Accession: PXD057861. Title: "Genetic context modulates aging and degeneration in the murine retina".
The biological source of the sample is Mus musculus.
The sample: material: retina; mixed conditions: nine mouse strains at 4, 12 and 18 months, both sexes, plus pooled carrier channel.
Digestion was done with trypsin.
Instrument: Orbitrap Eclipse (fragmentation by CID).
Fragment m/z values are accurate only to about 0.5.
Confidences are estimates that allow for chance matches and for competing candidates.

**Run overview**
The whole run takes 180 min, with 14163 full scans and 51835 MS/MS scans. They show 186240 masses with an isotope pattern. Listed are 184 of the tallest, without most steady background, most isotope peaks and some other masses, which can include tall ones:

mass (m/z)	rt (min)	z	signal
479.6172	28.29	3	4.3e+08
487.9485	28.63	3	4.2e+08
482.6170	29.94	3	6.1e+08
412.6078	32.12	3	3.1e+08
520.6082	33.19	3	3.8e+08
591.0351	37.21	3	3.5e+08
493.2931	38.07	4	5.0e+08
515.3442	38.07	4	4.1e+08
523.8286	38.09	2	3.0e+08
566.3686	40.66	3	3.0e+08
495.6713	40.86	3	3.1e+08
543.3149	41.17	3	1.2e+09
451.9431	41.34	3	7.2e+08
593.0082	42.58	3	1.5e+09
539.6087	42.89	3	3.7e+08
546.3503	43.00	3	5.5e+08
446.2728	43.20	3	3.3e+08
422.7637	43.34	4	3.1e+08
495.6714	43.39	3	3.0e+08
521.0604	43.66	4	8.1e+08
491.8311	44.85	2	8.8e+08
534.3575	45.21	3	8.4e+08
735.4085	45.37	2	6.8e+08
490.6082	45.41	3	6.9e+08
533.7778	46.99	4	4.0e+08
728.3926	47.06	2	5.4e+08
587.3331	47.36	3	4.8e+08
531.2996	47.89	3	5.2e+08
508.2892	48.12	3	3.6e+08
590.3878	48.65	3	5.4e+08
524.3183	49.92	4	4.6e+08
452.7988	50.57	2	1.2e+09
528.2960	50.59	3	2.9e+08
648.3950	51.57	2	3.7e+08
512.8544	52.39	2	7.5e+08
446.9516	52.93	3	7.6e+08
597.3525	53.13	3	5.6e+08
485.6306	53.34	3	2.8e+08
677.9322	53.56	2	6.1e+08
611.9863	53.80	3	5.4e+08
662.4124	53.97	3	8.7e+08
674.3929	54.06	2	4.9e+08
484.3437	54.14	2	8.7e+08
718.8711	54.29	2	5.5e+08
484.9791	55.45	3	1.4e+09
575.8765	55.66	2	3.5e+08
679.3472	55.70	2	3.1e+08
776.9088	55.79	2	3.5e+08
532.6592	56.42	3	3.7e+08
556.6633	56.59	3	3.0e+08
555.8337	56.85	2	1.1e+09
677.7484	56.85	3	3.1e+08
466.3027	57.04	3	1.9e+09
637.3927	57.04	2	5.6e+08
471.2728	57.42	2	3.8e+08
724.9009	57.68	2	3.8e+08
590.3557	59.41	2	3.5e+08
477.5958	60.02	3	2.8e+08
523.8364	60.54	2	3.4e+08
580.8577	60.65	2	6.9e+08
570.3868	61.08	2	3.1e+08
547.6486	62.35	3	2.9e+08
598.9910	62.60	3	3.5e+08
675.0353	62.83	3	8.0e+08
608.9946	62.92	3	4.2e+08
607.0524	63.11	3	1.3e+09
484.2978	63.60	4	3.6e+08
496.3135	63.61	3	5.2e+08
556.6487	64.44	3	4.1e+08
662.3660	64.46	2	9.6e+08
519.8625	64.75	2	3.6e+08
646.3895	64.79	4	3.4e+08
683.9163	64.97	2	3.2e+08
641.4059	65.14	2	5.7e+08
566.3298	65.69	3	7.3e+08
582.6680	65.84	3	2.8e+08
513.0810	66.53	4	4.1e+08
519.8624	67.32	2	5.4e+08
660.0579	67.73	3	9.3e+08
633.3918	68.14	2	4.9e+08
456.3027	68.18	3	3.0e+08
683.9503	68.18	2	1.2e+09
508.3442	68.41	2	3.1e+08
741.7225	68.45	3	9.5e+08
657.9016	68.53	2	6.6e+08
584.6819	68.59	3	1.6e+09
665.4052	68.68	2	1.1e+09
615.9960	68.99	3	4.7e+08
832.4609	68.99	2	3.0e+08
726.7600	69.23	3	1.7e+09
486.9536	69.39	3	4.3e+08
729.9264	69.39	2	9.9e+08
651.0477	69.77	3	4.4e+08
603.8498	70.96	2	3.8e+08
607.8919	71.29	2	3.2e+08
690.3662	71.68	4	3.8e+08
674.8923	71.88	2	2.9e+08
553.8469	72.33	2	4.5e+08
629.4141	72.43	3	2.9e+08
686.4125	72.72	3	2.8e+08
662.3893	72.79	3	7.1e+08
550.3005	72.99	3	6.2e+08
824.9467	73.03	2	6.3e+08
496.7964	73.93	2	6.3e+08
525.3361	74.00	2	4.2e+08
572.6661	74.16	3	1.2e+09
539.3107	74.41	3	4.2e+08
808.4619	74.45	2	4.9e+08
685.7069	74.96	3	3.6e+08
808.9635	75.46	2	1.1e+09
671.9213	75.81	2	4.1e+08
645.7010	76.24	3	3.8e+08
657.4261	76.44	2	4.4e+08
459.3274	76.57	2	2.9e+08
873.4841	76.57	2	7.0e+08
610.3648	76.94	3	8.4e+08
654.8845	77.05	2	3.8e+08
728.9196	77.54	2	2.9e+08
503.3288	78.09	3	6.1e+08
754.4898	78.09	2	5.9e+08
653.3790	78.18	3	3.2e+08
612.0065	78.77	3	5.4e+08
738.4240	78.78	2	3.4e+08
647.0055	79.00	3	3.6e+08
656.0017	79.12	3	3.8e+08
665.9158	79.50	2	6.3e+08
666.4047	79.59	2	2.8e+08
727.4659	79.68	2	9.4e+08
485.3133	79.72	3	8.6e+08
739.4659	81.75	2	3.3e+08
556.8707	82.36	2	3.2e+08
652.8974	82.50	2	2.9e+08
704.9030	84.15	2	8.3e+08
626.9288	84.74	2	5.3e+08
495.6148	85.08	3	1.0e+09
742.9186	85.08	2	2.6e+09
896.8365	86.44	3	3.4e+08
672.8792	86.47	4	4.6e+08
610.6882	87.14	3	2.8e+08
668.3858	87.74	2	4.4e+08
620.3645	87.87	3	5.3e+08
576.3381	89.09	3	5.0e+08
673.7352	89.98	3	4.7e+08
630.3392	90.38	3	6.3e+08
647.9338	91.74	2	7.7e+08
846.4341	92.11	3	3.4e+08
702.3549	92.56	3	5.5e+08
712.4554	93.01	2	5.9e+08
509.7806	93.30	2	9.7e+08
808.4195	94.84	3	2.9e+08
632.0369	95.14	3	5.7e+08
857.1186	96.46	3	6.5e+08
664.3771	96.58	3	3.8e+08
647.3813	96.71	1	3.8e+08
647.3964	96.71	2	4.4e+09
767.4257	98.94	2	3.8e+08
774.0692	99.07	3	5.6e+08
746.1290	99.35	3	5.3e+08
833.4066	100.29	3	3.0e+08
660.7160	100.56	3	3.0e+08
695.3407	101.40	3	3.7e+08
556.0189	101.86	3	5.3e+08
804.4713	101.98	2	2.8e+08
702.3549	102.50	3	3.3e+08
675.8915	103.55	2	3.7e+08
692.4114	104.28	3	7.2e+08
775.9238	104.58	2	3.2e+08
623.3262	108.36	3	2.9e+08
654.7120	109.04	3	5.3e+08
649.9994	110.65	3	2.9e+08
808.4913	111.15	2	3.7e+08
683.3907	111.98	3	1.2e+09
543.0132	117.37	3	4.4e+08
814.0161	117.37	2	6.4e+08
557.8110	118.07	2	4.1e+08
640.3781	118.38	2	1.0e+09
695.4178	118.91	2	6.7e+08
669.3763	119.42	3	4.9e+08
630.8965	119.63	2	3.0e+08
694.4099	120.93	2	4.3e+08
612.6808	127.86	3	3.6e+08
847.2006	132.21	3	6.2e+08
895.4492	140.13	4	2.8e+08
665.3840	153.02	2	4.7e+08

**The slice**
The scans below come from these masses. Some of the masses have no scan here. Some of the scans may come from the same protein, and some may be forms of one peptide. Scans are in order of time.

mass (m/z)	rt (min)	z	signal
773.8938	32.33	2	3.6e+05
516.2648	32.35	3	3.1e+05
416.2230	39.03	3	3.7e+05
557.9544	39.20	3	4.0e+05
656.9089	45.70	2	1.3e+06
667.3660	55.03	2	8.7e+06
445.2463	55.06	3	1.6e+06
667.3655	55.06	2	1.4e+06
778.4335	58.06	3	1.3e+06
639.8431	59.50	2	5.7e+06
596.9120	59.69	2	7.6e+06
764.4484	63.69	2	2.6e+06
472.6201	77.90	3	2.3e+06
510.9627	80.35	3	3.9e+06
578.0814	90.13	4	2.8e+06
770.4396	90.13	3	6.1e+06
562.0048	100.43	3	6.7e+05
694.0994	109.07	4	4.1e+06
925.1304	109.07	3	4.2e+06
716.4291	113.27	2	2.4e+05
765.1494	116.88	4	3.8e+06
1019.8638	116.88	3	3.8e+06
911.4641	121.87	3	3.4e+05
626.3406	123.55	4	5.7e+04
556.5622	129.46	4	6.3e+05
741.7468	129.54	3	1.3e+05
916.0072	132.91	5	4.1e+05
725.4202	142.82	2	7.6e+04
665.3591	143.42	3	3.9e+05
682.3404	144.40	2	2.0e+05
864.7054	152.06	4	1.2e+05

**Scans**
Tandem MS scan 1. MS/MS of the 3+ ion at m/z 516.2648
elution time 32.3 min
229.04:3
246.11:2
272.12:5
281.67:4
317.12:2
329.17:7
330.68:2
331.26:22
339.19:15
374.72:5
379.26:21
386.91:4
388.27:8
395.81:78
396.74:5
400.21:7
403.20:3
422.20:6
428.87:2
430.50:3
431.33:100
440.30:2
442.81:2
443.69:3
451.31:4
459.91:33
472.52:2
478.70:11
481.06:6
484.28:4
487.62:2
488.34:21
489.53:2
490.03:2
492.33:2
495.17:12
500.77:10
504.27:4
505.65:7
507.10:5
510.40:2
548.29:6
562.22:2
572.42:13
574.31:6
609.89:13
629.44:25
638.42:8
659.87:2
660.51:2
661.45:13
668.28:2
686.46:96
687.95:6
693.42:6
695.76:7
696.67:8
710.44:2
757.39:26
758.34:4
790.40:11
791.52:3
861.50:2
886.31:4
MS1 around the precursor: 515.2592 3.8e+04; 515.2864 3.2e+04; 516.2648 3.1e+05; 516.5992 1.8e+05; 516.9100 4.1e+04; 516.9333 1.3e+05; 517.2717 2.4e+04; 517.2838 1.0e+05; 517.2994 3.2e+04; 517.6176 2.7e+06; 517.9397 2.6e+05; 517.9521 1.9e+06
Peak assignments: 272.12 -> y2 +PR | 329.17 -> y3 +G | 400.21 -> y4 +A | 572.42 -> y6 +GD | 629.44 -> y7 +G | 686.46 -> y8 +G | 757.39 -> y9 +A | 379.26 -> y9²⁺ | 886.31 -> y10 +E | 659.87 -> y11²⁺ +K[+304.2071] | 478.70 -> y12³⁺ +D | 229.04 -> b2 +[+42.0106]-AD | 661.45 -> b3 +K[+304.2071] | 331.26 -> b3²⁺ | 790.40 -> b4 +E | 395.81 -> b4²⁺ | 861.50 -> b5 +A | 431.33 -> b5²⁺ | 459.91 -> b6²⁺ +G | 488.34 -> b7²⁺ +G | 574.31 -> b9²⁺ +GD | 609.89 -> b10²⁺ +A | 638.42 -> b11²⁺ +G | 758.34 -> y9+i | 791.52 -> b4+i
Best candidate: [+42.0106]-ADK[+304.2071]EAGGGDAGPR
Posterior probability: 0.99
Protein: Heat shock 70 kDa protein 12A (Hspa12a, Q8K0U4)

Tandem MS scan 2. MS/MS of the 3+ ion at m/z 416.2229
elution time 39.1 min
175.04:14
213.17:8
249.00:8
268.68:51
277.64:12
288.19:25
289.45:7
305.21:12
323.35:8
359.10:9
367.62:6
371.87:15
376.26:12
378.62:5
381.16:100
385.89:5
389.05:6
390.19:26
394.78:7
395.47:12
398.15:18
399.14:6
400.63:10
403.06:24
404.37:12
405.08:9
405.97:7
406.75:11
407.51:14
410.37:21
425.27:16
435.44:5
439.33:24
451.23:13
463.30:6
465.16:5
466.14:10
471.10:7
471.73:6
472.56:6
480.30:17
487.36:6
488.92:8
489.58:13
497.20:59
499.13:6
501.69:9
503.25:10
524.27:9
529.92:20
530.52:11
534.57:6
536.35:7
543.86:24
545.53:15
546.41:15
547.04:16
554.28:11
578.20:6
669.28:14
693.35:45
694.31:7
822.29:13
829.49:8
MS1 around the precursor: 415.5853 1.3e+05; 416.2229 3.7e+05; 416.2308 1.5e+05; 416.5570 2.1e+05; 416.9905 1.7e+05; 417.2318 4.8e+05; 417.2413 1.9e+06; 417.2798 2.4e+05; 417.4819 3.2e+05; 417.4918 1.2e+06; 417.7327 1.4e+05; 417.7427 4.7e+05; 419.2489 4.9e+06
Peak assignments: 175.04 -> y1 +R | 288.19 -> y2 +L | 425.27 -> y3 +H | 213.17 -> y3²⁺ | 554.28 -> y4 +E | 277.64 -> y4²⁺ | 669.28 -> y5 +D | 578.20 -> b2 +[+304.2071]-LC[+57.0215] | 693.35 -> b3 +D | 822.29 -> b4 +E | 480.30 -> b5²⁺ +H | 268.68 -> y4-H2O²⁺ | 390.19 -> a1 | 410.37 -> prec-H2O³⁺ | 694.31 -> b3+i
Best candidate: [+304.2071]-LC[+57.0215]DEHLR
Posterior probability: 0.99
Protein: Prospero homeobox protein 1 (Prox1, P48437)

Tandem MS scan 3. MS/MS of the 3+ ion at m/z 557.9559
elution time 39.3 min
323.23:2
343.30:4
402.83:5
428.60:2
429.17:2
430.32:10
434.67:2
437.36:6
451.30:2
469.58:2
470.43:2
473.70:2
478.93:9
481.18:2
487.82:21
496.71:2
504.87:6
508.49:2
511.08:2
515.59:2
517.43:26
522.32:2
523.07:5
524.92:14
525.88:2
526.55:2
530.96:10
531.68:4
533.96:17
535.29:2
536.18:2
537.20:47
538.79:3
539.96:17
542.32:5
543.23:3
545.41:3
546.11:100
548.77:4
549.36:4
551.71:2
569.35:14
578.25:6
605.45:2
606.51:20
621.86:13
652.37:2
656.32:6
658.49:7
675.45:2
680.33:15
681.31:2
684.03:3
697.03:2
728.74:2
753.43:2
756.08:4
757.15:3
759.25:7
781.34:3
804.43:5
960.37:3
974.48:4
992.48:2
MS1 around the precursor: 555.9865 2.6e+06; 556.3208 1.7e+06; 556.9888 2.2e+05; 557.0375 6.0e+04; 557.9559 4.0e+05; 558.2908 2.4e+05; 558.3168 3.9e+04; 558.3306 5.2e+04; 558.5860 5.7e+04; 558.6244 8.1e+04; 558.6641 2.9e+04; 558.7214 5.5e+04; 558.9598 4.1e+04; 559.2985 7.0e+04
Peak assignments: 343.30 -> y3 +PAR | 430.32 -> y4 +S | 517.43 -> y5 +S | 680.33 -> y6 +Y | 781.34 -> y7 +T | 533.96 -> y10²⁺ +PTS | 606.51 -> b3 +[+304.2071]-ETA | 804.43 -> b5 +PT | 621.86 -> b9²⁺ | 524.92 -> y10-H2O²⁺ | 487.82 -> b7-H2O²⁺ | 569.35 -> y11²⁺ or b8-H2O²⁺ | 681.31 -> y6+i
Best candidate: [+304.2071]-ETAPTSTYSSPAR
Posterior probability: 0.99
Protein: Heat shock 70 kDa protein 12A (Hspa12a, Q8K0U4)

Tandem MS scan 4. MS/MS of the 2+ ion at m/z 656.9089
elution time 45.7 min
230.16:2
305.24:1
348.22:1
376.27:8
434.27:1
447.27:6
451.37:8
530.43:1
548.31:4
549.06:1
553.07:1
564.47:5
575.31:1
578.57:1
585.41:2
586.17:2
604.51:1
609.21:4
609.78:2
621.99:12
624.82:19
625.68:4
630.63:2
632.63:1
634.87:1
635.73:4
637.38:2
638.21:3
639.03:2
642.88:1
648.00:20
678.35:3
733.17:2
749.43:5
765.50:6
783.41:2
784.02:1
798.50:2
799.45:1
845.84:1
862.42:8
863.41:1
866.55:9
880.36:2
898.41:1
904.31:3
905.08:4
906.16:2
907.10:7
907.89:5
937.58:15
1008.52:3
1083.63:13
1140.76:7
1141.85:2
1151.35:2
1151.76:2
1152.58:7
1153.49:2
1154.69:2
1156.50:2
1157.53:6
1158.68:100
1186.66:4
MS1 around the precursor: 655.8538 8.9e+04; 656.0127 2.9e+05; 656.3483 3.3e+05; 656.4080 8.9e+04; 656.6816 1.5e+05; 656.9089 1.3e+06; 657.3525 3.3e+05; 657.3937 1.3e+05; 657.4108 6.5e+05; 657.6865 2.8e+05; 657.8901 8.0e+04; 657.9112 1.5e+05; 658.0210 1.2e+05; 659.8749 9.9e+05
Peak assignments: 451.37 -> y1 +K[+304.2071] | 564.47 -> y2 +L | 678.35 -> y3 +N | 765.50 -> y4 +S | 866.55 -> y5 +T | 937.58 -> y6 +A | 376.27 -> b1 +[+304.2071]-A | 447.27 -> b2 +A | 548.31 -> b3 +T | 749.43 -> b5 +SN | 862.42 -> b6 +L | 648.00 -> prec-H2O²⁺ | 863.41 -> b6+i
Best candidate: [+304.2071]-AATSNLK[+304.2071]
Posterior probability: 0.99
Protein: Serine/threonine-protein phosphatase 2A 65 kDa regulatory subunit A alpha isoform (Ppp2r1a, Q76MZ3)

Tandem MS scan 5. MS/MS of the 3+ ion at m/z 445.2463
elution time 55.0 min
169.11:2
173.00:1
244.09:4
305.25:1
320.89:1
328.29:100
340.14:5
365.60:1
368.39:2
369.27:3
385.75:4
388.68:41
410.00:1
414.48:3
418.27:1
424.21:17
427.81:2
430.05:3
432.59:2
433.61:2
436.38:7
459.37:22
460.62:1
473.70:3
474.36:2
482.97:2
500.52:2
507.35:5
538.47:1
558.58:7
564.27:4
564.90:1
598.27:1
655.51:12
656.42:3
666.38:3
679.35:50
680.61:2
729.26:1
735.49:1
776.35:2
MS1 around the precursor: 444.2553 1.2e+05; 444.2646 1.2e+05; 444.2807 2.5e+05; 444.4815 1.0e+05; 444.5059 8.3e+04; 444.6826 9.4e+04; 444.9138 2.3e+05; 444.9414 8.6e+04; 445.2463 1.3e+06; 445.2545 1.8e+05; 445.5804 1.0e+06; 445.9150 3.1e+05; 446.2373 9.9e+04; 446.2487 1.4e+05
Peak assignments: 459.37 -> y4 | 558.58 -> y5 +V | 655.51 -> y6 +P | 328.29 -> y6²⁺ | 385.75 -> y7²⁺ +D | 414.48 -> y8²⁺ +G | 436.38 -> b1 +[+304.2071]-M | 507.35 -> b2 +A | 564.27 -> b3 +G | 679.35 -> b4 +D | 776.35 -> b5 +P | 388.68 -> b5²⁺ | 656.42 -> y6+i
Best candidate: [+304.2071]-MAGDPVANVR
Posterior probability: 0.99
Protein: Serine/threonine-protein phosphatase 2A 65 kDa regulatory subunit A alpha isoform (Ppp2r1a, Q76MZ3)

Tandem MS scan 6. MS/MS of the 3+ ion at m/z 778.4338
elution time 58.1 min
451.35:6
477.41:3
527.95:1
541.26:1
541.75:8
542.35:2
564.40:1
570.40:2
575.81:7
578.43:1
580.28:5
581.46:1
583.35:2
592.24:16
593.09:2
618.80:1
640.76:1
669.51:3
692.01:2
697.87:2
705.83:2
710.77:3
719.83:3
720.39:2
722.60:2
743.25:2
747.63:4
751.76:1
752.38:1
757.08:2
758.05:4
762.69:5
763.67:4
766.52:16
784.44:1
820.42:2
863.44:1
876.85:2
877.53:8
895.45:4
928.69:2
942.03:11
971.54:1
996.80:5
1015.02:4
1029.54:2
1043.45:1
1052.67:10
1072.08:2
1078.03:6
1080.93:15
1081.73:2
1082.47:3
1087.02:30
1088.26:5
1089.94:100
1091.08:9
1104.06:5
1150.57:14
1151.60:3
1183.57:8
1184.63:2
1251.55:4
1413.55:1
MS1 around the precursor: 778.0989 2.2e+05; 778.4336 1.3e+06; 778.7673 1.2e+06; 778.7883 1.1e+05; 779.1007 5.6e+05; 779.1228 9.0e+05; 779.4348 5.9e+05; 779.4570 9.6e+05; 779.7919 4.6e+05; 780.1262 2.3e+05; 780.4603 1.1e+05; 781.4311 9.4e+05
Peak assignments: 451.35 -> y1 +K[+304.2071] | 580.28 -> y2 +E | 766.52 -> y3 +W | 895.45 -> y4 +E | 1150.57 -> y7 +PGT | 575.81 -> y7²⁺ | 1251.55 -> y8 +T | 477.41 -> b3²⁺ +[+304.2071]-SK[+304.2071]E | 1082.47 -> b4 +E | 541.75 -> b4²⁺ | 1183.57 -> b5 +T | 592.24 -> b5²⁺ | 669.51 -> b7²⁺ +PG | 719.83 -> b8²⁺ +T | 942.03 -> b11²⁺ +EWE | 877.53 -> b10²⁺ or y4-H2O | 581.46 -> y2+i | 1151.60 -> y7+i | 1184.63 -> b5+i
Best candidate: [+304.2071]-SK[+304.2071]EETPGTEWEK[+304.2071]
Posterior probability: 0.99
Protein: Clathrin light chain B (Cltb, Q6IRU5)

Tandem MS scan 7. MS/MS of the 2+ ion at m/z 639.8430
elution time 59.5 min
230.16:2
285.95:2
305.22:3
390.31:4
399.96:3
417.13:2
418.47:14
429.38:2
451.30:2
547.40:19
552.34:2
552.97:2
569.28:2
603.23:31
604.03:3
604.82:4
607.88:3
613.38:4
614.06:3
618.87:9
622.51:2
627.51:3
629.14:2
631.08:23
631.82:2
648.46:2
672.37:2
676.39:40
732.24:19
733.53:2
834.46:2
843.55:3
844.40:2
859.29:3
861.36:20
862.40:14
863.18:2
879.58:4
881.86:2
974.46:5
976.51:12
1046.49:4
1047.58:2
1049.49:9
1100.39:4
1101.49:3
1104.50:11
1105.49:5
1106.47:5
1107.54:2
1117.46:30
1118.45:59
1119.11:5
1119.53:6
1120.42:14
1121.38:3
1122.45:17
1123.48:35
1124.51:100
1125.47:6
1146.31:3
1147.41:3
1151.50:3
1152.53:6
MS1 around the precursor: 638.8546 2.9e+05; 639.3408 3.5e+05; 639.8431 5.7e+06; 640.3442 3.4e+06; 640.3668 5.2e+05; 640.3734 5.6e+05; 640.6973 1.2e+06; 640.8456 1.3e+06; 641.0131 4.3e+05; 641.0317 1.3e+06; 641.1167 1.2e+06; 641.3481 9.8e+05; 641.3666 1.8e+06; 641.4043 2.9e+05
Peak assignments: 417.13 -> y3 +NQR | 603.23 -> y4 +W | 732.24 -> y5 +E | 861.36 -> y6 +E | 418.47 -> b1 +[+304.2071]-L | 547.40 -> b2 +E | 676.39 -> b3 +E | 976.51 -> b5 +WN | 1104.50 -> b6 +Q | 390.31 -> a1 | 648.46 -> a3 | 834.46 -> a4 | 631.08 -> prec-H2O²⁺ | 604.03 -> y4+i | 1105.49 -> b6+i
Best candidate: [+304.2071]-LEEWNQR
Posterior probability: 0.99
Protein: Clathrin light chain B (Cltb, Q6IRU5)

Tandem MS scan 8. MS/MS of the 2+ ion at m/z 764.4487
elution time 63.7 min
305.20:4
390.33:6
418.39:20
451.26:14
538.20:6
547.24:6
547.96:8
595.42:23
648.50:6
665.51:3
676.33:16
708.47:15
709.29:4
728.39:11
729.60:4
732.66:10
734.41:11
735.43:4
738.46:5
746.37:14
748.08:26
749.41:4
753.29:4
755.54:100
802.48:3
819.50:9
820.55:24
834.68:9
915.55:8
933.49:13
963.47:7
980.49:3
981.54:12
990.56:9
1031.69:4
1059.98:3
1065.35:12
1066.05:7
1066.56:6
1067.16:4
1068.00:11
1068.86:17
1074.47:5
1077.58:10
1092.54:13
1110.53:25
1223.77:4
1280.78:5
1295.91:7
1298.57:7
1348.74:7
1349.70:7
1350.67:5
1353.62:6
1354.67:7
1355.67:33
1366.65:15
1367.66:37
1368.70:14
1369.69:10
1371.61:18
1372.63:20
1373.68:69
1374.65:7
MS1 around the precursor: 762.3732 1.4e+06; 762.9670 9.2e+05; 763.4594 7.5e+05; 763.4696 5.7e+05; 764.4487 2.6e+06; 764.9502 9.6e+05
Peak assignments: 451.26 -> y1 +K[+304.2071] | 538.20 -> y2 +S | 981.54 -> y6 | 1110.53 -> y7 +E | 418.39 -> b1 +[+304.2071]-L | 547.24 -> b2 +E | 990.56 -> b6 | 1077.58 -> b7 +S | 734.41 -> y4-H2O | 963.47 -> y6-H2O | 1092.54 -> y7-H2O | 390.33 -> a1 | 755.54 -> prec-H2O²⁺
Best candidate: [+304.2071]-LENDTISK[+304.2071]
Posterior probability: 0.30
Runners-up: none of these, 0.70
Protein: Coiled-coil domain-containing protein 6 (Ccdc6, D3YZP9), if the peptide is right

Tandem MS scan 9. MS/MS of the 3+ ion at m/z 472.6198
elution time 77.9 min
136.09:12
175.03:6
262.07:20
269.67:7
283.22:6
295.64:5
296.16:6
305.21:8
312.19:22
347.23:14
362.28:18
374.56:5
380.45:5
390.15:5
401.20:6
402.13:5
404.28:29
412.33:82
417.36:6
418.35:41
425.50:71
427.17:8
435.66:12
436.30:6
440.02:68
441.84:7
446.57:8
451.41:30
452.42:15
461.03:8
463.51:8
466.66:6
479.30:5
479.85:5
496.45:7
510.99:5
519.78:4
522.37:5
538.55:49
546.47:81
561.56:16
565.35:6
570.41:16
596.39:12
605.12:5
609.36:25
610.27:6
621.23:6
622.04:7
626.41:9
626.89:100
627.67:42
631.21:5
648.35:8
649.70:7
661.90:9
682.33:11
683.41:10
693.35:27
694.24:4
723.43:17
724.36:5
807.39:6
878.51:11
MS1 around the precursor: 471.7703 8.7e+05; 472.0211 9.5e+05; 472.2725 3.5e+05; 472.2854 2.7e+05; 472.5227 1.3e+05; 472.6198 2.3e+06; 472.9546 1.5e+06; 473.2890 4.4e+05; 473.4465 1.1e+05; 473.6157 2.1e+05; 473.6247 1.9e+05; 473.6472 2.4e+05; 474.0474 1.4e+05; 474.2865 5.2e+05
Peak assignments: 312.19 -> y2 +HR | 538.55 -> y4 +LI | 269.67 -> y4²⁺ | 609.36 -> y5 +A | 305.21 -> y5²⁺ | 723.43 -> y6 +N | 435.66 -> y7²⁺ +F | 362.28 -> b1 +[+304.2071]-G | 546.47 -> b3 +LA | 693.35 -> b4 +F | 807.39 -> b5 +N | 404.28 -> b5²⁺ | 878.51 -> b6 +A | 440.02 -> b6²⁺ | 496.45 -> b7²⁺ +L | 610.27 -> y5+i | 694.24 -> b4+i | 724.36 -> y6+i
Best candidate: [+304.2071]-GLAFNALIHR
Posterior probability: 0.99
Protein: Alpha-actinin-4 (Actn4, P57780)

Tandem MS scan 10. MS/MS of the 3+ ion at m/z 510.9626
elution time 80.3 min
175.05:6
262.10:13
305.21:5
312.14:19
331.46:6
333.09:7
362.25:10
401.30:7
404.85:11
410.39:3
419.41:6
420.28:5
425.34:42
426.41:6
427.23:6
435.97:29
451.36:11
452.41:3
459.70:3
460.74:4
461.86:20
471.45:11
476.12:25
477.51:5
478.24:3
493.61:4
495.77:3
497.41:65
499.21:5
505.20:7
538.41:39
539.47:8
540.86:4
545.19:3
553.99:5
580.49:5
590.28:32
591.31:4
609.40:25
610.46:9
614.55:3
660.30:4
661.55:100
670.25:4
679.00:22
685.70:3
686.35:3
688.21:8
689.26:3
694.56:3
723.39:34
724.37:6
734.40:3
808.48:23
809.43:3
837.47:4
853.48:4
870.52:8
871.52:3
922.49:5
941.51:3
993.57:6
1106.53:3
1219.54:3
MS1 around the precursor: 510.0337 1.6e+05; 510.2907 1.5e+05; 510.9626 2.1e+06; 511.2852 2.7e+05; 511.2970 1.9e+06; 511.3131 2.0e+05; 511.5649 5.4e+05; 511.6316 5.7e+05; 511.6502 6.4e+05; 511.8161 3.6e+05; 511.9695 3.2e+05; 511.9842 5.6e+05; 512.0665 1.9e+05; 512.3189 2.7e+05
Against scan 9, this peptide measures about 115.03 Da heavier. Shared peaks include that scan's y2, y4, y5, y5²⁺, y6 and y7²⁺. Shifted by that mass, divided by the ion's charge: scan 9's b3 to 661.55 (b4 here), b4 to 808.48 (b5 here), b5 to 922.49 (b6 here), b5²⁺ to 461.86 (b6²⁺ here), b6 to 993.57 (b7 here).
Peak assignments: 175.05 -> y1 +R | 312.14 -> y2 +H | 425.34 -> y3 +I | 538.41 -> y4 +L | 609.40 -> y5 +A | 305.21 -> y5²⁺ | 723.39 -> y6 +N | 362.25 -> y6²⁺ | 870.52 -> y7 +F | 435.97 -> y7²⁺ | 941.51 -> y8 +A | 471.45 -> y8²⁺ | 590.28 -> b3 +[+304.2071]-DGL | 661.55 -> b4 +A | 808.48 -> b5 +F | 404.85 -> b5²⁺ | 922.49 -> b6 +N | 461.86 -> b6²⁺ | 993.57 -> b7 +A | 497.41 -> b7²⁺ | 1106.53 -> b8 +L | 553.99 -> b8²⁺ | 679.00 -> b10²⁺ +IH | 426.41 -> y3+i | 539.47 -> y4+i | 591.31 -> b3+i | 724.37 -> y6+i | 809.43 -> b5+i | 871.52 -> y7+i
Best candidate: [+304.2071]-DGLAFNALIHR
Posterior probability: 0.99
Protein: Alpha-actinin-4 (Actn4, P57780)

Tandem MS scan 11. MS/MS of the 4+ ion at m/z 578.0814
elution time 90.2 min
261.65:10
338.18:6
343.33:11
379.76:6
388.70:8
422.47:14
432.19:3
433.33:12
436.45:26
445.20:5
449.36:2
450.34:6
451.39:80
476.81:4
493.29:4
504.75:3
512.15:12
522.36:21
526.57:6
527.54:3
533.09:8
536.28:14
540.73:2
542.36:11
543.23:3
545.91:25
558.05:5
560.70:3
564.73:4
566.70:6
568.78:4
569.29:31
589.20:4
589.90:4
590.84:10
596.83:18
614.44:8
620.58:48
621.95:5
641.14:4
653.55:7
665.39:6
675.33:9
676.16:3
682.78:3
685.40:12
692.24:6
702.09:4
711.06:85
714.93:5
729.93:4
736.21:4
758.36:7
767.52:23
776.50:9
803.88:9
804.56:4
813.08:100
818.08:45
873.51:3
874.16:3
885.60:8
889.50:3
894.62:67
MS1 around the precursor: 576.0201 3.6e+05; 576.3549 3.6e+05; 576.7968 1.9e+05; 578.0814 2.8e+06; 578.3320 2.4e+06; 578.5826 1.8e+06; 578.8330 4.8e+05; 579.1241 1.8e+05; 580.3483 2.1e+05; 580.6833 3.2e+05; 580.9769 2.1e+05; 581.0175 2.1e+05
Peak assignments: 451.39 -> y1 +K[+304.2071] | 522.36 -> y2 +A | 261.65 -> y2²⁺ | 685.40 -> y3 +Y | 343.33 -> y3²⁺ | 653.55 -> y8²⁺ | 711.06 -> y9²⁺ +D | 767.52 -> y10²⁺ +I | 512.15 -> y10³⁺ | 818.08 -> y11²⁺ +T | 545.91 -> y11³⁺ | 675.33 -> b3 +[+304.2071]-QLE | 776.50 -> b4 +T | 889.50 -> b5 +I | 813.08 -> b11²⁺ | 894.62 -> b12²⁺ +Y | 803.88 -> b11-H2O²⁺ | 433.33 -> b1 or y1-H2O | 676.16 -> b3+i
Best candidate: [+304.2071]-QLETIDQLHLEYAK[+304.2071]
Posterior probability: 0.99
Protein: Alpha-actinin-4 (Actn4, P57780)

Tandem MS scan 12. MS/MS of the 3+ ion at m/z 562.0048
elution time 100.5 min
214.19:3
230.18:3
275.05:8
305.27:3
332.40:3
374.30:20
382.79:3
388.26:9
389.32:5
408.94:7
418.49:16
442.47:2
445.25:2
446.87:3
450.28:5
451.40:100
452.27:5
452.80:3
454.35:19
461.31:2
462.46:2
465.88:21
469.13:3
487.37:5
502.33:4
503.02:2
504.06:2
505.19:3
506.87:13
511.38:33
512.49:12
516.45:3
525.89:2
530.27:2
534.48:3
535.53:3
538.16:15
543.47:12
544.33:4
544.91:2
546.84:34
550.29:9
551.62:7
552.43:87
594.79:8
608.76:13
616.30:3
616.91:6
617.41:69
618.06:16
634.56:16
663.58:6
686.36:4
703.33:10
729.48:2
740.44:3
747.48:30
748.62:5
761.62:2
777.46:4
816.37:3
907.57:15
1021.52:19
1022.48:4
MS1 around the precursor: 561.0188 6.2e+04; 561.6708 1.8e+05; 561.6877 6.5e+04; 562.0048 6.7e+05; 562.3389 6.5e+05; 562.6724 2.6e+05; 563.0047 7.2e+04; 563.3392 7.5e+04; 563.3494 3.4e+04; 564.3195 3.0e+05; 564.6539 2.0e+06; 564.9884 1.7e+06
Peak assignments: 451.40 -> y1 +K[+304.2071] | 663.58 -> y3 +VL | 777.46 -> y4 +N | 525.89 -> y6²⁺ +LC[+57.0215] | 418.49 -> b1 +[+304.2071]-L | 747.48 -> b4 +SEL | 374.30 -> b4²⁺ | 907.57 -> b5 +C[+57.0215] | 454.35 -> b5²⁺ | 1021.52 -> b6 +N | 511.38 -> b6²⁺ | 617.41 -> b8²⁺ +VL | 487.37 -> b2-H2O | 452.27 -> y1+i | 748.62 -> b4+i | 1022.48 -> b6+i
Best candidate: [+304.2071]-LSELC[+57.0215]NVLK[+304.2071]
Posterior probability: 0.99
Protein: Importin-4 (Ipo4, Q8VI75)

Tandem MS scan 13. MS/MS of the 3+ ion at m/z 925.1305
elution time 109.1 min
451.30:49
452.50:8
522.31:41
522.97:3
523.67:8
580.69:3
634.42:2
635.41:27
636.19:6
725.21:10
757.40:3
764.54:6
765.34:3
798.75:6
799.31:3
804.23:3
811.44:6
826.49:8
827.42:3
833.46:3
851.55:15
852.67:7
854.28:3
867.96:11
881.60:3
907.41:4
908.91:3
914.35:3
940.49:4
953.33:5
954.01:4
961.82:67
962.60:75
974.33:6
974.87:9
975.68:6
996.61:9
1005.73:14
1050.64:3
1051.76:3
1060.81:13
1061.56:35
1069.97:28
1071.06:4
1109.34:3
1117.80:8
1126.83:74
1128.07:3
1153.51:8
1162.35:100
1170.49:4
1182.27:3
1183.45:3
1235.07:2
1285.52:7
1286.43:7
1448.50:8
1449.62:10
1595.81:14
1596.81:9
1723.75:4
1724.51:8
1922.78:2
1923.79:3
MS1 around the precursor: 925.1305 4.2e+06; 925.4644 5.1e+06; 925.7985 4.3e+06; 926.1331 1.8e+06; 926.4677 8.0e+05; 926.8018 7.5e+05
Peak assignments: 451.30 -> y1 +K[+304.2071] | 522.31 -> y2 +A | 635.41 -> y3 +L | 764.54 -> y4 +E | 851.55 -> y5 +S | 1050.64 -> y7 +QA | 811.44 -> b4 | 940.49 -> b5 +E | 1170.49 -> b7 +ET | 1285.52 -> b8 +N[+0.9840] | 1448.50 -> b9 +Y | 725.21 -> b9²⁺ | 1595.81 -> b10 +F | 1723.75 -> b11 +Q | 1922.78 -> b13 +QA | 961.82 -> b13²⁺ | 1005.73 -> b14²⁺ +S | 1069.97 -> b15²⁺ +E | 1126.83 -> b16²⁺ +L | 1162.35 -> b17²⁺ +A | 833.46 -> y5-H2O | 996.61 -> b14-H2O²⁺ | 1060.81 -> b15-H2O²⁺ | 452.50 -> y1+i | 852.67 -> y5+i | 1596.81 -> b10+i | 1923.79 -> b13+i
Best candidate: [+304.2071]-YDDIEETN[+0.9840]YFQQASELAK[+304.2071]
Posterior probability: 0.95
Protein: NADH-ubiquinone oxidoreductase 75 kDa subunit, mitochondrial (Ndufs1, Q91VD9)

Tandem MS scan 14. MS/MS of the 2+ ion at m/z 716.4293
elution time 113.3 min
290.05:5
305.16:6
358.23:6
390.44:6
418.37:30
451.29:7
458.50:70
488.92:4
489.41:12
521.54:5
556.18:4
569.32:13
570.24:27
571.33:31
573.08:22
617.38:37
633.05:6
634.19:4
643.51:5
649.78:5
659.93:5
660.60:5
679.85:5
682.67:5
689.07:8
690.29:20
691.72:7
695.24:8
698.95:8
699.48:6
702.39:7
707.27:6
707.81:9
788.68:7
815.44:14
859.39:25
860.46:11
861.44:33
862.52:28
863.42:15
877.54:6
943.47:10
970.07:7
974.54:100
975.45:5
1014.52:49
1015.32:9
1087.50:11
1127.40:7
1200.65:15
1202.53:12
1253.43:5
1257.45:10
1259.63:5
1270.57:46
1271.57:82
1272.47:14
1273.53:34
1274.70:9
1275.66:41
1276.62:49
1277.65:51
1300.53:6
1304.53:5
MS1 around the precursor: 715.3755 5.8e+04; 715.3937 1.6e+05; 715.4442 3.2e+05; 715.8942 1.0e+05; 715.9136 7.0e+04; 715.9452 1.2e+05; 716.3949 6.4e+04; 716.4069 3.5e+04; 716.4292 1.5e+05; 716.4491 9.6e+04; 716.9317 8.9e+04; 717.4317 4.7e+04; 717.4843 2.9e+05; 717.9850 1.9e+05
Peak assignments: 458.50 -> y4 | 573.08 -> y5 +D | 815.44 -> y7 +LE | 943.47 -> y8 +Q | 1014.52 -> y9 +A | 418.37 -> b1 +[+304.2071]-L | 489.41 -> b2 +A | 617.38 -> b3 +Q | 859.39 -> b5 +LE | 974.54 -> b6 +D | 1087.50 -> b7 +L | 1200.65 -> b8 +I | 556.18 -> y5-NH3 | 390.44 -> a1 | 860.46 -> b5+i | 975.45 -> b6+i | 1015.32 -> y9+i
Best candidate: [+304.2071]-LAQLEDLIGR
Posterior probability: 0.99
Protein: Transient receptor potential cation channel subfamily M member 3 (Trpm3, J9SQF3)

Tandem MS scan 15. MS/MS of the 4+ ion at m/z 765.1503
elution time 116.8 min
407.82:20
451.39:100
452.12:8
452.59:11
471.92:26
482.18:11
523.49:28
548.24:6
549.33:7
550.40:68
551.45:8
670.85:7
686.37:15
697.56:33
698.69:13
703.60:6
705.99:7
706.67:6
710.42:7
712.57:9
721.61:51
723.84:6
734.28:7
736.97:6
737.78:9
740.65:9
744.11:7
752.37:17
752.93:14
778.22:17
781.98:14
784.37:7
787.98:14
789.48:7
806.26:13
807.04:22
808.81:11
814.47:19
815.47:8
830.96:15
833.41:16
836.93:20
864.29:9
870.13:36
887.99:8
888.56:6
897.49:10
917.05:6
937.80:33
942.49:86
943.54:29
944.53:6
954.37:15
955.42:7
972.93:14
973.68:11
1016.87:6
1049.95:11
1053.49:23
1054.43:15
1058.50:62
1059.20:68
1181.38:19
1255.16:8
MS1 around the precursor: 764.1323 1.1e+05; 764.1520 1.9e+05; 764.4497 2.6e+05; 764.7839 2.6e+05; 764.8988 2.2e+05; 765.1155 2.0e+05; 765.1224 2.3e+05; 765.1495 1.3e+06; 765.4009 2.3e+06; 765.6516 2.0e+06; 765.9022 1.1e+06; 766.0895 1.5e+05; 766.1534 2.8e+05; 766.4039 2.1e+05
Peak assignments: 451.39 -> y1 +K[+304.2071] | 550.40 -> y2 +V | 697.56 -> y3 +F | 897.49 -> y5 +EA | 723.84 -> y10²⁺ | 752.37 -> y11²⁺ +G | 917.05 -> y14²⁺ +DTI | 1058.50 -> y17²⁺ +PDA | 523.49 -> b2 +[+304.2071]-AF | 686.37 -> b3 +Y | 814.47 -> b4 +Q | 942.49 -> b5 +Q | 670.85 -> b9²⁺ | 721.61 -> b10²⁺ +T | 778.22 -> b11²⁺ +I | 887.99 -> b13²⁺ +GY | 937.80 -> b14²⁺ +V | 972.93 -> b15²⁺ +A | 1181.38 -> b19²⁺ | 551.45 -> y2+i | 698.69 -> y3+i | 815.47 -> b4+i | 943.54 -> b5+i
Best candidate: [+304.2071]-AFYQQPDADTIGYVASEEAFVK[+304.2071]
Posterior probability: 0.99
Protein: Clathrin light chain B (Cltb, Q6IRU5)

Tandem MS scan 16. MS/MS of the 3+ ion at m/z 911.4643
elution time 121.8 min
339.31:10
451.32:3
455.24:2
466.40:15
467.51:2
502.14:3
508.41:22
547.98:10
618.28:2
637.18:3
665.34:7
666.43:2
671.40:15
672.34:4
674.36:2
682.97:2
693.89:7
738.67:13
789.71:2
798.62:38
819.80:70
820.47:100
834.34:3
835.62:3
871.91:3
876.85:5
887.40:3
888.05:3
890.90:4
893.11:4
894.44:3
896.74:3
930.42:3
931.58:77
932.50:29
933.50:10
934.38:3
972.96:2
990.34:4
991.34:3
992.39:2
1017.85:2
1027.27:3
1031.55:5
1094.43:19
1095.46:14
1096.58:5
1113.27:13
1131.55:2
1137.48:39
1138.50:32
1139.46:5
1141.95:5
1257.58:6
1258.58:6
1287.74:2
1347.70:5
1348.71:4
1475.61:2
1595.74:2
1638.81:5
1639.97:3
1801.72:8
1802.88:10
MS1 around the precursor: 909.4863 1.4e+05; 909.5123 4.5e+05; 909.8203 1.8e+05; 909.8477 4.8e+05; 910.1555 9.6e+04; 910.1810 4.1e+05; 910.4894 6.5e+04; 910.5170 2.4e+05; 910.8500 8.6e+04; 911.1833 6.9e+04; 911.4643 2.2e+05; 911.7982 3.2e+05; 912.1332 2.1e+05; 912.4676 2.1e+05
Peak assignments: 451.32 -> y1 +K[+304.2071] | 508.41 -> y2 +G | 671.40 -> y3 +Y | 834.34 -> y4 +Y | 931.58 -> y5 +P | 466.40 -> y5²⁺ | 1094.43 -> y6 +Y | 547.98 -> y6²⁺ | 1257.58 -> y7 +Y | 1595.74 -> y10 +PLQ | 798.62 -> y10²⁺ | 871.91 -> y11²⁺ +F | 990.34 -> b7 | 1137.48 -> b8 +F | 1347.70 -> b10 +PL | 674.36 -> b10²⁺ | 1475.61 -> b11 +Q | 738.67 -> b11²⁺ | 1638.81 -> b12 +Y | 819.80 -> b12²⁺ | 1801.72 -> b13 +Y | 1031.55 -> b15²⁺ +PY | 1113.27 -> b16²⁺ +Y | 665.34 -> b10-H2O²⁺ | 672.34 -> y3+i | 932.50 -> y5+i | 991.34 -> b7+i | 1095.46 -> y6+i | 1138.50 -> b8+i | 1348.71 -> b10+i | 1639.97 -> b12+i | 1802.88 -> b13+i
Best candidate: [+304.2071]-GMGGYYGFPLQYYPYYGK[+304.2071]
Posterior probability: 0.99
Protein: Sodium/potassium-transporting ATPase subunit beta-1 (Atp1b1, P14094)

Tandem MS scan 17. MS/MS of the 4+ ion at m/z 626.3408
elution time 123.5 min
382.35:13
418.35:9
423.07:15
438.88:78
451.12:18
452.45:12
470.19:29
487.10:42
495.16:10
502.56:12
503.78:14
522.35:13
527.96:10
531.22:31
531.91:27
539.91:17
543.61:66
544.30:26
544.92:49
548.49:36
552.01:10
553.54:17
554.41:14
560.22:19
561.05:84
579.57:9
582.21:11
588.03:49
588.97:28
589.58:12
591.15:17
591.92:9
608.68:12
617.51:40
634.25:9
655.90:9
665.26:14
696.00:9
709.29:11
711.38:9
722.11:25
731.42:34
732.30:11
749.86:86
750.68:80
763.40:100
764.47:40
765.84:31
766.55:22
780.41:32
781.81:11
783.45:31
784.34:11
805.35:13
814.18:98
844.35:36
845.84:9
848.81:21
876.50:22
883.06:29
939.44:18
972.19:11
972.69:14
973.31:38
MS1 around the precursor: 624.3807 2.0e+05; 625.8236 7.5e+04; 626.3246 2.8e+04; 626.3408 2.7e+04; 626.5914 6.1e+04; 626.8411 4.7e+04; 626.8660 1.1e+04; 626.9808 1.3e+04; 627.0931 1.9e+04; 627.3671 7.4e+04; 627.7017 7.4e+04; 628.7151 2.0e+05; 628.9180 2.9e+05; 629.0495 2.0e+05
Peak assignments: 731.42 -> y6 | 844.35 -> y7 +L | 972.69 -> y8 +Q | 543.61 -> y9²⁺ +L | 749.86 -> y13²⁺ | 814.18 -> y14²⁺ +Q | 418.35 -> b1 +[+304.2071]-L | 634.25 -> b3 +SE | 763.40 -> b4 +E | 876.50 -> b5 +L | 709.29 -> b10²⁺ | 765.84 -> b11²⁺ +L | 732.30 -> y6+i | 764.47 -> b4+i
Best candidate: [+304.2071]-LSEELQGLDQLQLDNDVLR
Posterior probability: 0.99
Protein: Upstream stimulatory factor 1 (Usf1, Q61069)

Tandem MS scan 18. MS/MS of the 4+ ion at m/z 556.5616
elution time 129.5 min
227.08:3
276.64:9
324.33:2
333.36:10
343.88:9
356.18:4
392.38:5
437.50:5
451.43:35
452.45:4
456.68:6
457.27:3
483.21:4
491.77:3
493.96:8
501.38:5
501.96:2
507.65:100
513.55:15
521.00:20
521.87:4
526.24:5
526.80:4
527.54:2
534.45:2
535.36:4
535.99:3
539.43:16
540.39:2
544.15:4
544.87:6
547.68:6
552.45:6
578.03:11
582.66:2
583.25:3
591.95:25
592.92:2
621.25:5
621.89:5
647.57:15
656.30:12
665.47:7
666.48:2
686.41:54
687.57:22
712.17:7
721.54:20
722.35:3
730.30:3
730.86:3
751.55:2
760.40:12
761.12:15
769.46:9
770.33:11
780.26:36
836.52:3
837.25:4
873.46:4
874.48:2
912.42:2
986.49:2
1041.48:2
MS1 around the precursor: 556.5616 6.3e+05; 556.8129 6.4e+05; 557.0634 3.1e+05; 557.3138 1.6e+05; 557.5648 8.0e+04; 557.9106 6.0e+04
Peak assignments: 451.43 -> y1 +K[+304.2071] | 552.45 -> y2 +T | 276.64 -> y2²⁺ | 665.47 -> y3 +L | 333.36 -> y3²⁺ | 591.95 -> y8²⁺ | 769.46 -> y11²⁺ +PEE | 392.38 -> b1 +[+304.2071]-S | 539.43 -> b2 +F | 686.41 -> b3 +F | 343.88 -> b3²⁺ | 578.03 -> b7²⁺ | 780.26 -> b11²⁺ | 836.52 -> b12²⁺ +L | 534.45 -> y2-H2O | 760.40 -> y11-H2O²⁺ | 647.57 -> y9-H2O²⁺ or y3-H2O | 656.30 -> y9²⁺ or b9-H2O²⁺ | 452.45 -> y1+i | 540.39 -> b2+i | 666.48 -> y3+i | 687.57 -> b3+i
Best candidate: [+304.2071]-SFFPEEISSMVLTK[+304.2071]
Posterior probability: 0.90
Runners-up: [+304.2071]-AFYPEEISSMVLTK[+304.2071], 0.05
More than one peptide fits the precursor and some of the fragments.
Protein: Heat shock 70 kDa protein 1A (Hspa1a, Q61696) (or a close relative)

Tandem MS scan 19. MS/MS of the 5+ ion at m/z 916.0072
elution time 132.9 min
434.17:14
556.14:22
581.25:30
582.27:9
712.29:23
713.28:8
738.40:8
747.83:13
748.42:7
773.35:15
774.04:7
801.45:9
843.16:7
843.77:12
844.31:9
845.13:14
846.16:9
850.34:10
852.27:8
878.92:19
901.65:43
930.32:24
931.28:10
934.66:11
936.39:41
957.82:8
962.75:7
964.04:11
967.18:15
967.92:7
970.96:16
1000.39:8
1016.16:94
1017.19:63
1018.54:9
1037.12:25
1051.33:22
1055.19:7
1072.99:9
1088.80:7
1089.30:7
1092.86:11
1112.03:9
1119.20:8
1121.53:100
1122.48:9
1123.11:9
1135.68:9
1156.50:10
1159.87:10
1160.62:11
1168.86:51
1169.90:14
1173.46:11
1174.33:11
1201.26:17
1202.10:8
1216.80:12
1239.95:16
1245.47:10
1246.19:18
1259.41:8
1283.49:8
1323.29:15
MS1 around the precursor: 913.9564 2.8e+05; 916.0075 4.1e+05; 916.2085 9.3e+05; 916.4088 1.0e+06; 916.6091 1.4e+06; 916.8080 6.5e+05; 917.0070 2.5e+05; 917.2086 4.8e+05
Peak assignments: 434.17 -> y4 | 581.25 -> y5 +F | 712.29 -> y6 +M | 930.32 -> y8 +SM | 1173.46 -> y10 +DQ | 1168.86 -> y20²⁺ | 850.34 -> b5 | 773.35 -> b11²⁺ | 936.39 -> b14²⁺ +PLD | 1016.16 -> b15²⁺ +C[+57.0215] | 1121.53 -> b17²⁺ +PI | 1201.26 -> b18²⁺ +C[+57.0215] | 1283.49 -> y11-H2O | 1156.50 -> y10-NH3 or y30³⁺ | 582.27 -> y5+i | 713.28 -> y6+i | 931.28 -> y8+i
Best candidate: [+304.2071]-EGVMEFLLANHPLDC[+57.0215]PIC[+57.0215]DQGGEC[+57.0215]DLQDQSMMFGSDR
Posterior probability: 0.90
Protein: NADH-ubiquinone oxidoreductase 75 kDa subunit, mitochondrial (Ndufs1, Q91VD9)

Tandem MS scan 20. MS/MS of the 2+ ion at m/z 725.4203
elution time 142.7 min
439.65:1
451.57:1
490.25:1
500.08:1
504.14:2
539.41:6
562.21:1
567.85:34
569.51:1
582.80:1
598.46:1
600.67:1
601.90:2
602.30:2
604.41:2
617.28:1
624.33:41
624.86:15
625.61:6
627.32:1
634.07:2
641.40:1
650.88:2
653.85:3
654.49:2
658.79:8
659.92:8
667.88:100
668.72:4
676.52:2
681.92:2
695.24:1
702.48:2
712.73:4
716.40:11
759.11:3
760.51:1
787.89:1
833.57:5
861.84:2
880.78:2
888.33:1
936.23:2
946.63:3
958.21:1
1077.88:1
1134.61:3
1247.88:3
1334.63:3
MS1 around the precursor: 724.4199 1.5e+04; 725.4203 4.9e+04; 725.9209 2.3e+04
Peak assignments: 504.14 -> y5 | 833.57 -> b6 | 946.63 -> b7 +I | 1134.61 -> b9 +MG | 1247.88 -> b10 +L | 1334.63 -> b11 +S
Best candidate: [+304.2071]-SALASVIMGLSP
Posterior probability: 0.90
Protein: Serine/threonine-protein phosphatase 2A 65 kDa regulatory subunit A alpha isoform (Ppp2r1a, Q76MZ3)

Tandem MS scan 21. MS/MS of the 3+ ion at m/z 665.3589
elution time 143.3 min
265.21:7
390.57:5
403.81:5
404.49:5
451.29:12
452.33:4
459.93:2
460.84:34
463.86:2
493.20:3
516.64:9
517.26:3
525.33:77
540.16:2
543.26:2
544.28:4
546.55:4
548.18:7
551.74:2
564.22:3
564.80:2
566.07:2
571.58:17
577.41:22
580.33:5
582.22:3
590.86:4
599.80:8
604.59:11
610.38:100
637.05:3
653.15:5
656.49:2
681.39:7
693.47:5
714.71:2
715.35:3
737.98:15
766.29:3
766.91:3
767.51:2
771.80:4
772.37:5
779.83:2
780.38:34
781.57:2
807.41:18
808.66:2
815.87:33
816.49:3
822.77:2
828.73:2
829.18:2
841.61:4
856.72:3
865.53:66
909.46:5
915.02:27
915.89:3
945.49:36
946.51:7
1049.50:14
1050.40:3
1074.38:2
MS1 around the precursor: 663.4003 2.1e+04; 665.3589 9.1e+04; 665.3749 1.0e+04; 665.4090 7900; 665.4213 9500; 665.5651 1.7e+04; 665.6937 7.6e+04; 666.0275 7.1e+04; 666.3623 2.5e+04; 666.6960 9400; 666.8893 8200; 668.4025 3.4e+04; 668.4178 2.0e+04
Peak assignments: 265.21 -> y2 +VF | 945.49 -> y9 | 493.20 -> b2 +[+304.2071]-GM | 580.33 -> b3 +S | 693.47 -> b4 +L | 807.41 -> b5 +N | 460.84 -> b6²⁺ +L | 1049.50 -> b7 +E | 525.33 -> b7²⁺ | 737.98 -> b11²⁺ | 815.87 -> b13²⁺ +GV | 865.53 -> b14²⁺ +V | 915.02 -> b15²⁺ +V | 946.51 -> y9+i | 1050.40 -> b7+i
Best candidate: [+304.2071]-GMSLNLEPDNVGVVVF
Posterior probability: 0.90
Protein: ATP synthase F(1) complex subunit alpha, mitochondrial (Atp5f1a, Q03265)

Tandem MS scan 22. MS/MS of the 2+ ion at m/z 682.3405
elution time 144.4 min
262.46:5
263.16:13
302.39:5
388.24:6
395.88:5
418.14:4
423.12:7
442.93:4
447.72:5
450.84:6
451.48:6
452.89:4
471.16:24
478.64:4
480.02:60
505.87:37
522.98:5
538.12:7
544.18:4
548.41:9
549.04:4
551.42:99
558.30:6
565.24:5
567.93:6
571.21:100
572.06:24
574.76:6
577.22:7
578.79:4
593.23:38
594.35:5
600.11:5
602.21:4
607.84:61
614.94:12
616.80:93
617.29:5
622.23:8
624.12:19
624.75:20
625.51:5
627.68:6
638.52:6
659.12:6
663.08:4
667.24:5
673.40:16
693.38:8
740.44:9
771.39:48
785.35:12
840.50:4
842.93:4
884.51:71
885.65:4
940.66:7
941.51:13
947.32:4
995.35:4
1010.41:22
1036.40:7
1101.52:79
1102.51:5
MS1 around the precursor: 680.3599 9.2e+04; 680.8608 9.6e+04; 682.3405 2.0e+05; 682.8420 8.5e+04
Peak assignments: 263.16 -> y2 +ML | 423.12 -> y3 +C[+57.0215] | 480.02 -> y4 +G | 593.23 -> y5 +L | 740.44 -> y6 +F | 771.39 -> b4 | 884.51 -> b5 +L | 941.51 -> b6 +G | 1101.52 -> b7 +C[+57.0215] | 673.40 -> prec-H2O²⁺ | 594.35 -> y5+i | 885.65 -> b5+i | 1102.51 -> b7+i
Best candidate: [+304.2071]-GDFFLGC[+57.0215]ML
Posterior probability: 0.99
Protein: Ceramide synthase (Tlcd3b, Q7TNV1)

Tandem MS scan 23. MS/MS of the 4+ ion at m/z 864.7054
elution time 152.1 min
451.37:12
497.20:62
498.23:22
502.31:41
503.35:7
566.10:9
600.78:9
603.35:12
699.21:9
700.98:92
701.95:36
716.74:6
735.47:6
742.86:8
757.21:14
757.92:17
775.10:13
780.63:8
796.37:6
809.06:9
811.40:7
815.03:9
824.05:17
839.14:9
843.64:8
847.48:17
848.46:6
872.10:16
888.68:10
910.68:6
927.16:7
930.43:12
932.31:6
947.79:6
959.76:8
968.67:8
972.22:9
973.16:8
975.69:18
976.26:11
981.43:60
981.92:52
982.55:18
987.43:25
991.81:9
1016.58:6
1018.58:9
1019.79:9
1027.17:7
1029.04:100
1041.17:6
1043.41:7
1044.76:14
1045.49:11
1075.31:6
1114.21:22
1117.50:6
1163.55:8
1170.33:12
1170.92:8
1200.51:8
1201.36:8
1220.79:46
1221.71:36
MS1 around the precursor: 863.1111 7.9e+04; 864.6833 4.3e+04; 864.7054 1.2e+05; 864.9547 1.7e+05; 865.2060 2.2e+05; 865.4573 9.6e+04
Peak assignments: 497.20 -> y4 | 1016.58 -> y6 +SK[+304.2071] | 1117.50 -> y7 +T | 972.22 -> y15²⁺ | 1029.04 -> y16²⁺ +I | 1163.55 -> y19²⁺ +GNV | 930.43 -> b5 | 1043.41 -> b6 +L | 700.98 -> b10²⁺ | 1170.33 -> b19²⁺ | 1220.79 -> b20²⁺ +T | 498.23 -> y4+i
Best candidate: [+304.2071]-MFMSELSGNVIDIC[+57.0215]PVGALTSK[+304.2071]PYAF
Posterior probability: 0.90
Protein: NADH-ubiquinone oxidoreductase 75 kDa subunit, mitochondrial (Ndufs1, Q91VD9)

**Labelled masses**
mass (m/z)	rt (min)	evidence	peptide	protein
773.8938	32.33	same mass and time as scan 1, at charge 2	[+42.0106]-ADK[+304.2071]EAGGGDAGPR	Hspa12a
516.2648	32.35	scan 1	[+42.0106]-ADK[+304.2071]EAGGGDAGPR	Hspa12a
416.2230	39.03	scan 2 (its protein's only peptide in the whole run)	[+304.2071]-LC[+57.0215]DEHLR	Prox1 (rests on one peptide)
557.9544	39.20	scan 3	[+304.2071]-ETAPTSTYSSPAR	Hspa12a
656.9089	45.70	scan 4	[+304.2071]-AATSNLK[+304.2071]	Ppp2r1a
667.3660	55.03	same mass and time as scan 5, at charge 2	[+304.2071]-MAGDPVANVR	Ppp2r1a
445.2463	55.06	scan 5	[+304.2071]-MAGDPVANVR	Ppp2r1a
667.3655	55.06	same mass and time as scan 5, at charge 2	[+304.2071]-MAGDPVANVR	Ppp2r1a
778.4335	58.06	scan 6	[+304.2071]-SK[+304.2071]EETPGTEWEK[+304.2071]	Cltb
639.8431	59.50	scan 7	[+304.2071]-LEEWNQR	Cltb
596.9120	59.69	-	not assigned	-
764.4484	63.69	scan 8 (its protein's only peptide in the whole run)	[+304.2071]-LENDTISK[+304.2071] (only a guess)	Ccdc6, if the peptide is right (rests on one peptide)
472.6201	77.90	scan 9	[+304.2071]-GLAFNALIHR	Actn4
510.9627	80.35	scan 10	[+304.2071]-DGLAFNALIHR	Actn4
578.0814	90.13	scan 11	[+304.2071]-QLETIDQLHLEYAK[+304.2071]	Actn4
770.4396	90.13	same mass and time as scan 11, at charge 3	[+304.2071]-QLETIDQLHLEYAK[+304.2071]	Actn4
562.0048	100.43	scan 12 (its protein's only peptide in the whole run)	[+304.2071]-LSELC[+57.0215]NVLK[+304.2071]	Ipo4 (rests on one peptide)
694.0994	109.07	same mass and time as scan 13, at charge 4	[+304.2071]-YDDIEETN[+0.9840]YFQQASELAK[+304.2071]	Ndufs1
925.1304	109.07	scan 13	[+304.2071]-YDDIEETN[+0.9840]YFQQASELAK[+304.2071]	Ndufs1
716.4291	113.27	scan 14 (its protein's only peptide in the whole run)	[+304.2071]-LAQLEDLIGR	Trpm3 (rests on one peptide)
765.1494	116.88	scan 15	[+304.2071]-AFYQQPDADTIGYVASEEAFVK[+304.2071]	Cltb
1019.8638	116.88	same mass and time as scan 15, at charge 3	[+304.2071]-AFYQQPDADTIGYVASEEAFVK[+304.2071]	Cltb
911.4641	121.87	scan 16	[+304.2071]-GMGGYYGFPLQYYPYYGK[+304.2071]	Atp1b1
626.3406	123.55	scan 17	[+304.2071]-LSEELQGLDQLQLDNDVLR	Usf1
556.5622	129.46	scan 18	[+304.2071]-SFFPEEISSMVLTK[+304.2071]	Hspa1a (or a close relative)
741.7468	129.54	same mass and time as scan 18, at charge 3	[+304.2071]-SFFPEEISSMVLTK[+304.2071]	Hspa1a (or a close relative)
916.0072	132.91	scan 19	[+304.2071]-EGVMEFLLANHPLDC[+57.0215]PIC[+57.0215]DQGGEC[+57.0215]DLQDQSMMFGSDR	Ndufs1
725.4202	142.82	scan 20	[+304.2071]-SALASVIMGLSP	Ppp2r1a
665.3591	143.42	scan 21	[+304.2071]-GMSLNLEPDNVGVVVF	Atp5f1a
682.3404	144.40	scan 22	[+304.2071]-GDFFLGC[+57.0215]ML	Tlcd3b
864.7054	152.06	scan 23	[+304.2071]-MFMSELSGNVIDIC[+57.0215]PVGALTSK[+304.2071]PYAF	Ndufs1

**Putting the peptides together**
- Scans 1 and 3: 2 peptides of Heat shock 70 kDa protein 12A (Hspa12a, Q8K0U4). These scans cover residues 2-27 of its 675 residues.
- Scans 4, 5 and 20: 3 peptides of Serine/threonine-protein phosphatase 2A 65 kDa regulatory subunit A alpha isoform (Ppp2r1a, Q76MZ3). These scans cover residues 343-354, 461-467 and 528-537 of its 589 residues.
- Scans 6, 7 and 15: 3 peptides of Clathrin light chain B (Cltb, Q6IRU5). These scans cover residues 136-142, 160-181 and 183-194 of its 229 residues.
- Scans 9, 10 and 11: 3 peptides of Alpha-actinin-4 (Actn4, P57780). These scans cover residues 195-205 and 523-536 of its 912 residues.
- Scans 13, 19 and 23: 3 peptides of NADH-ubiquinone oxidoreductase 75 kDa subunit, mitochondrial (Ndufs1, Q91VD9). These scans cover residues 114-150, 213-238 and 656-673 of its 727 residues.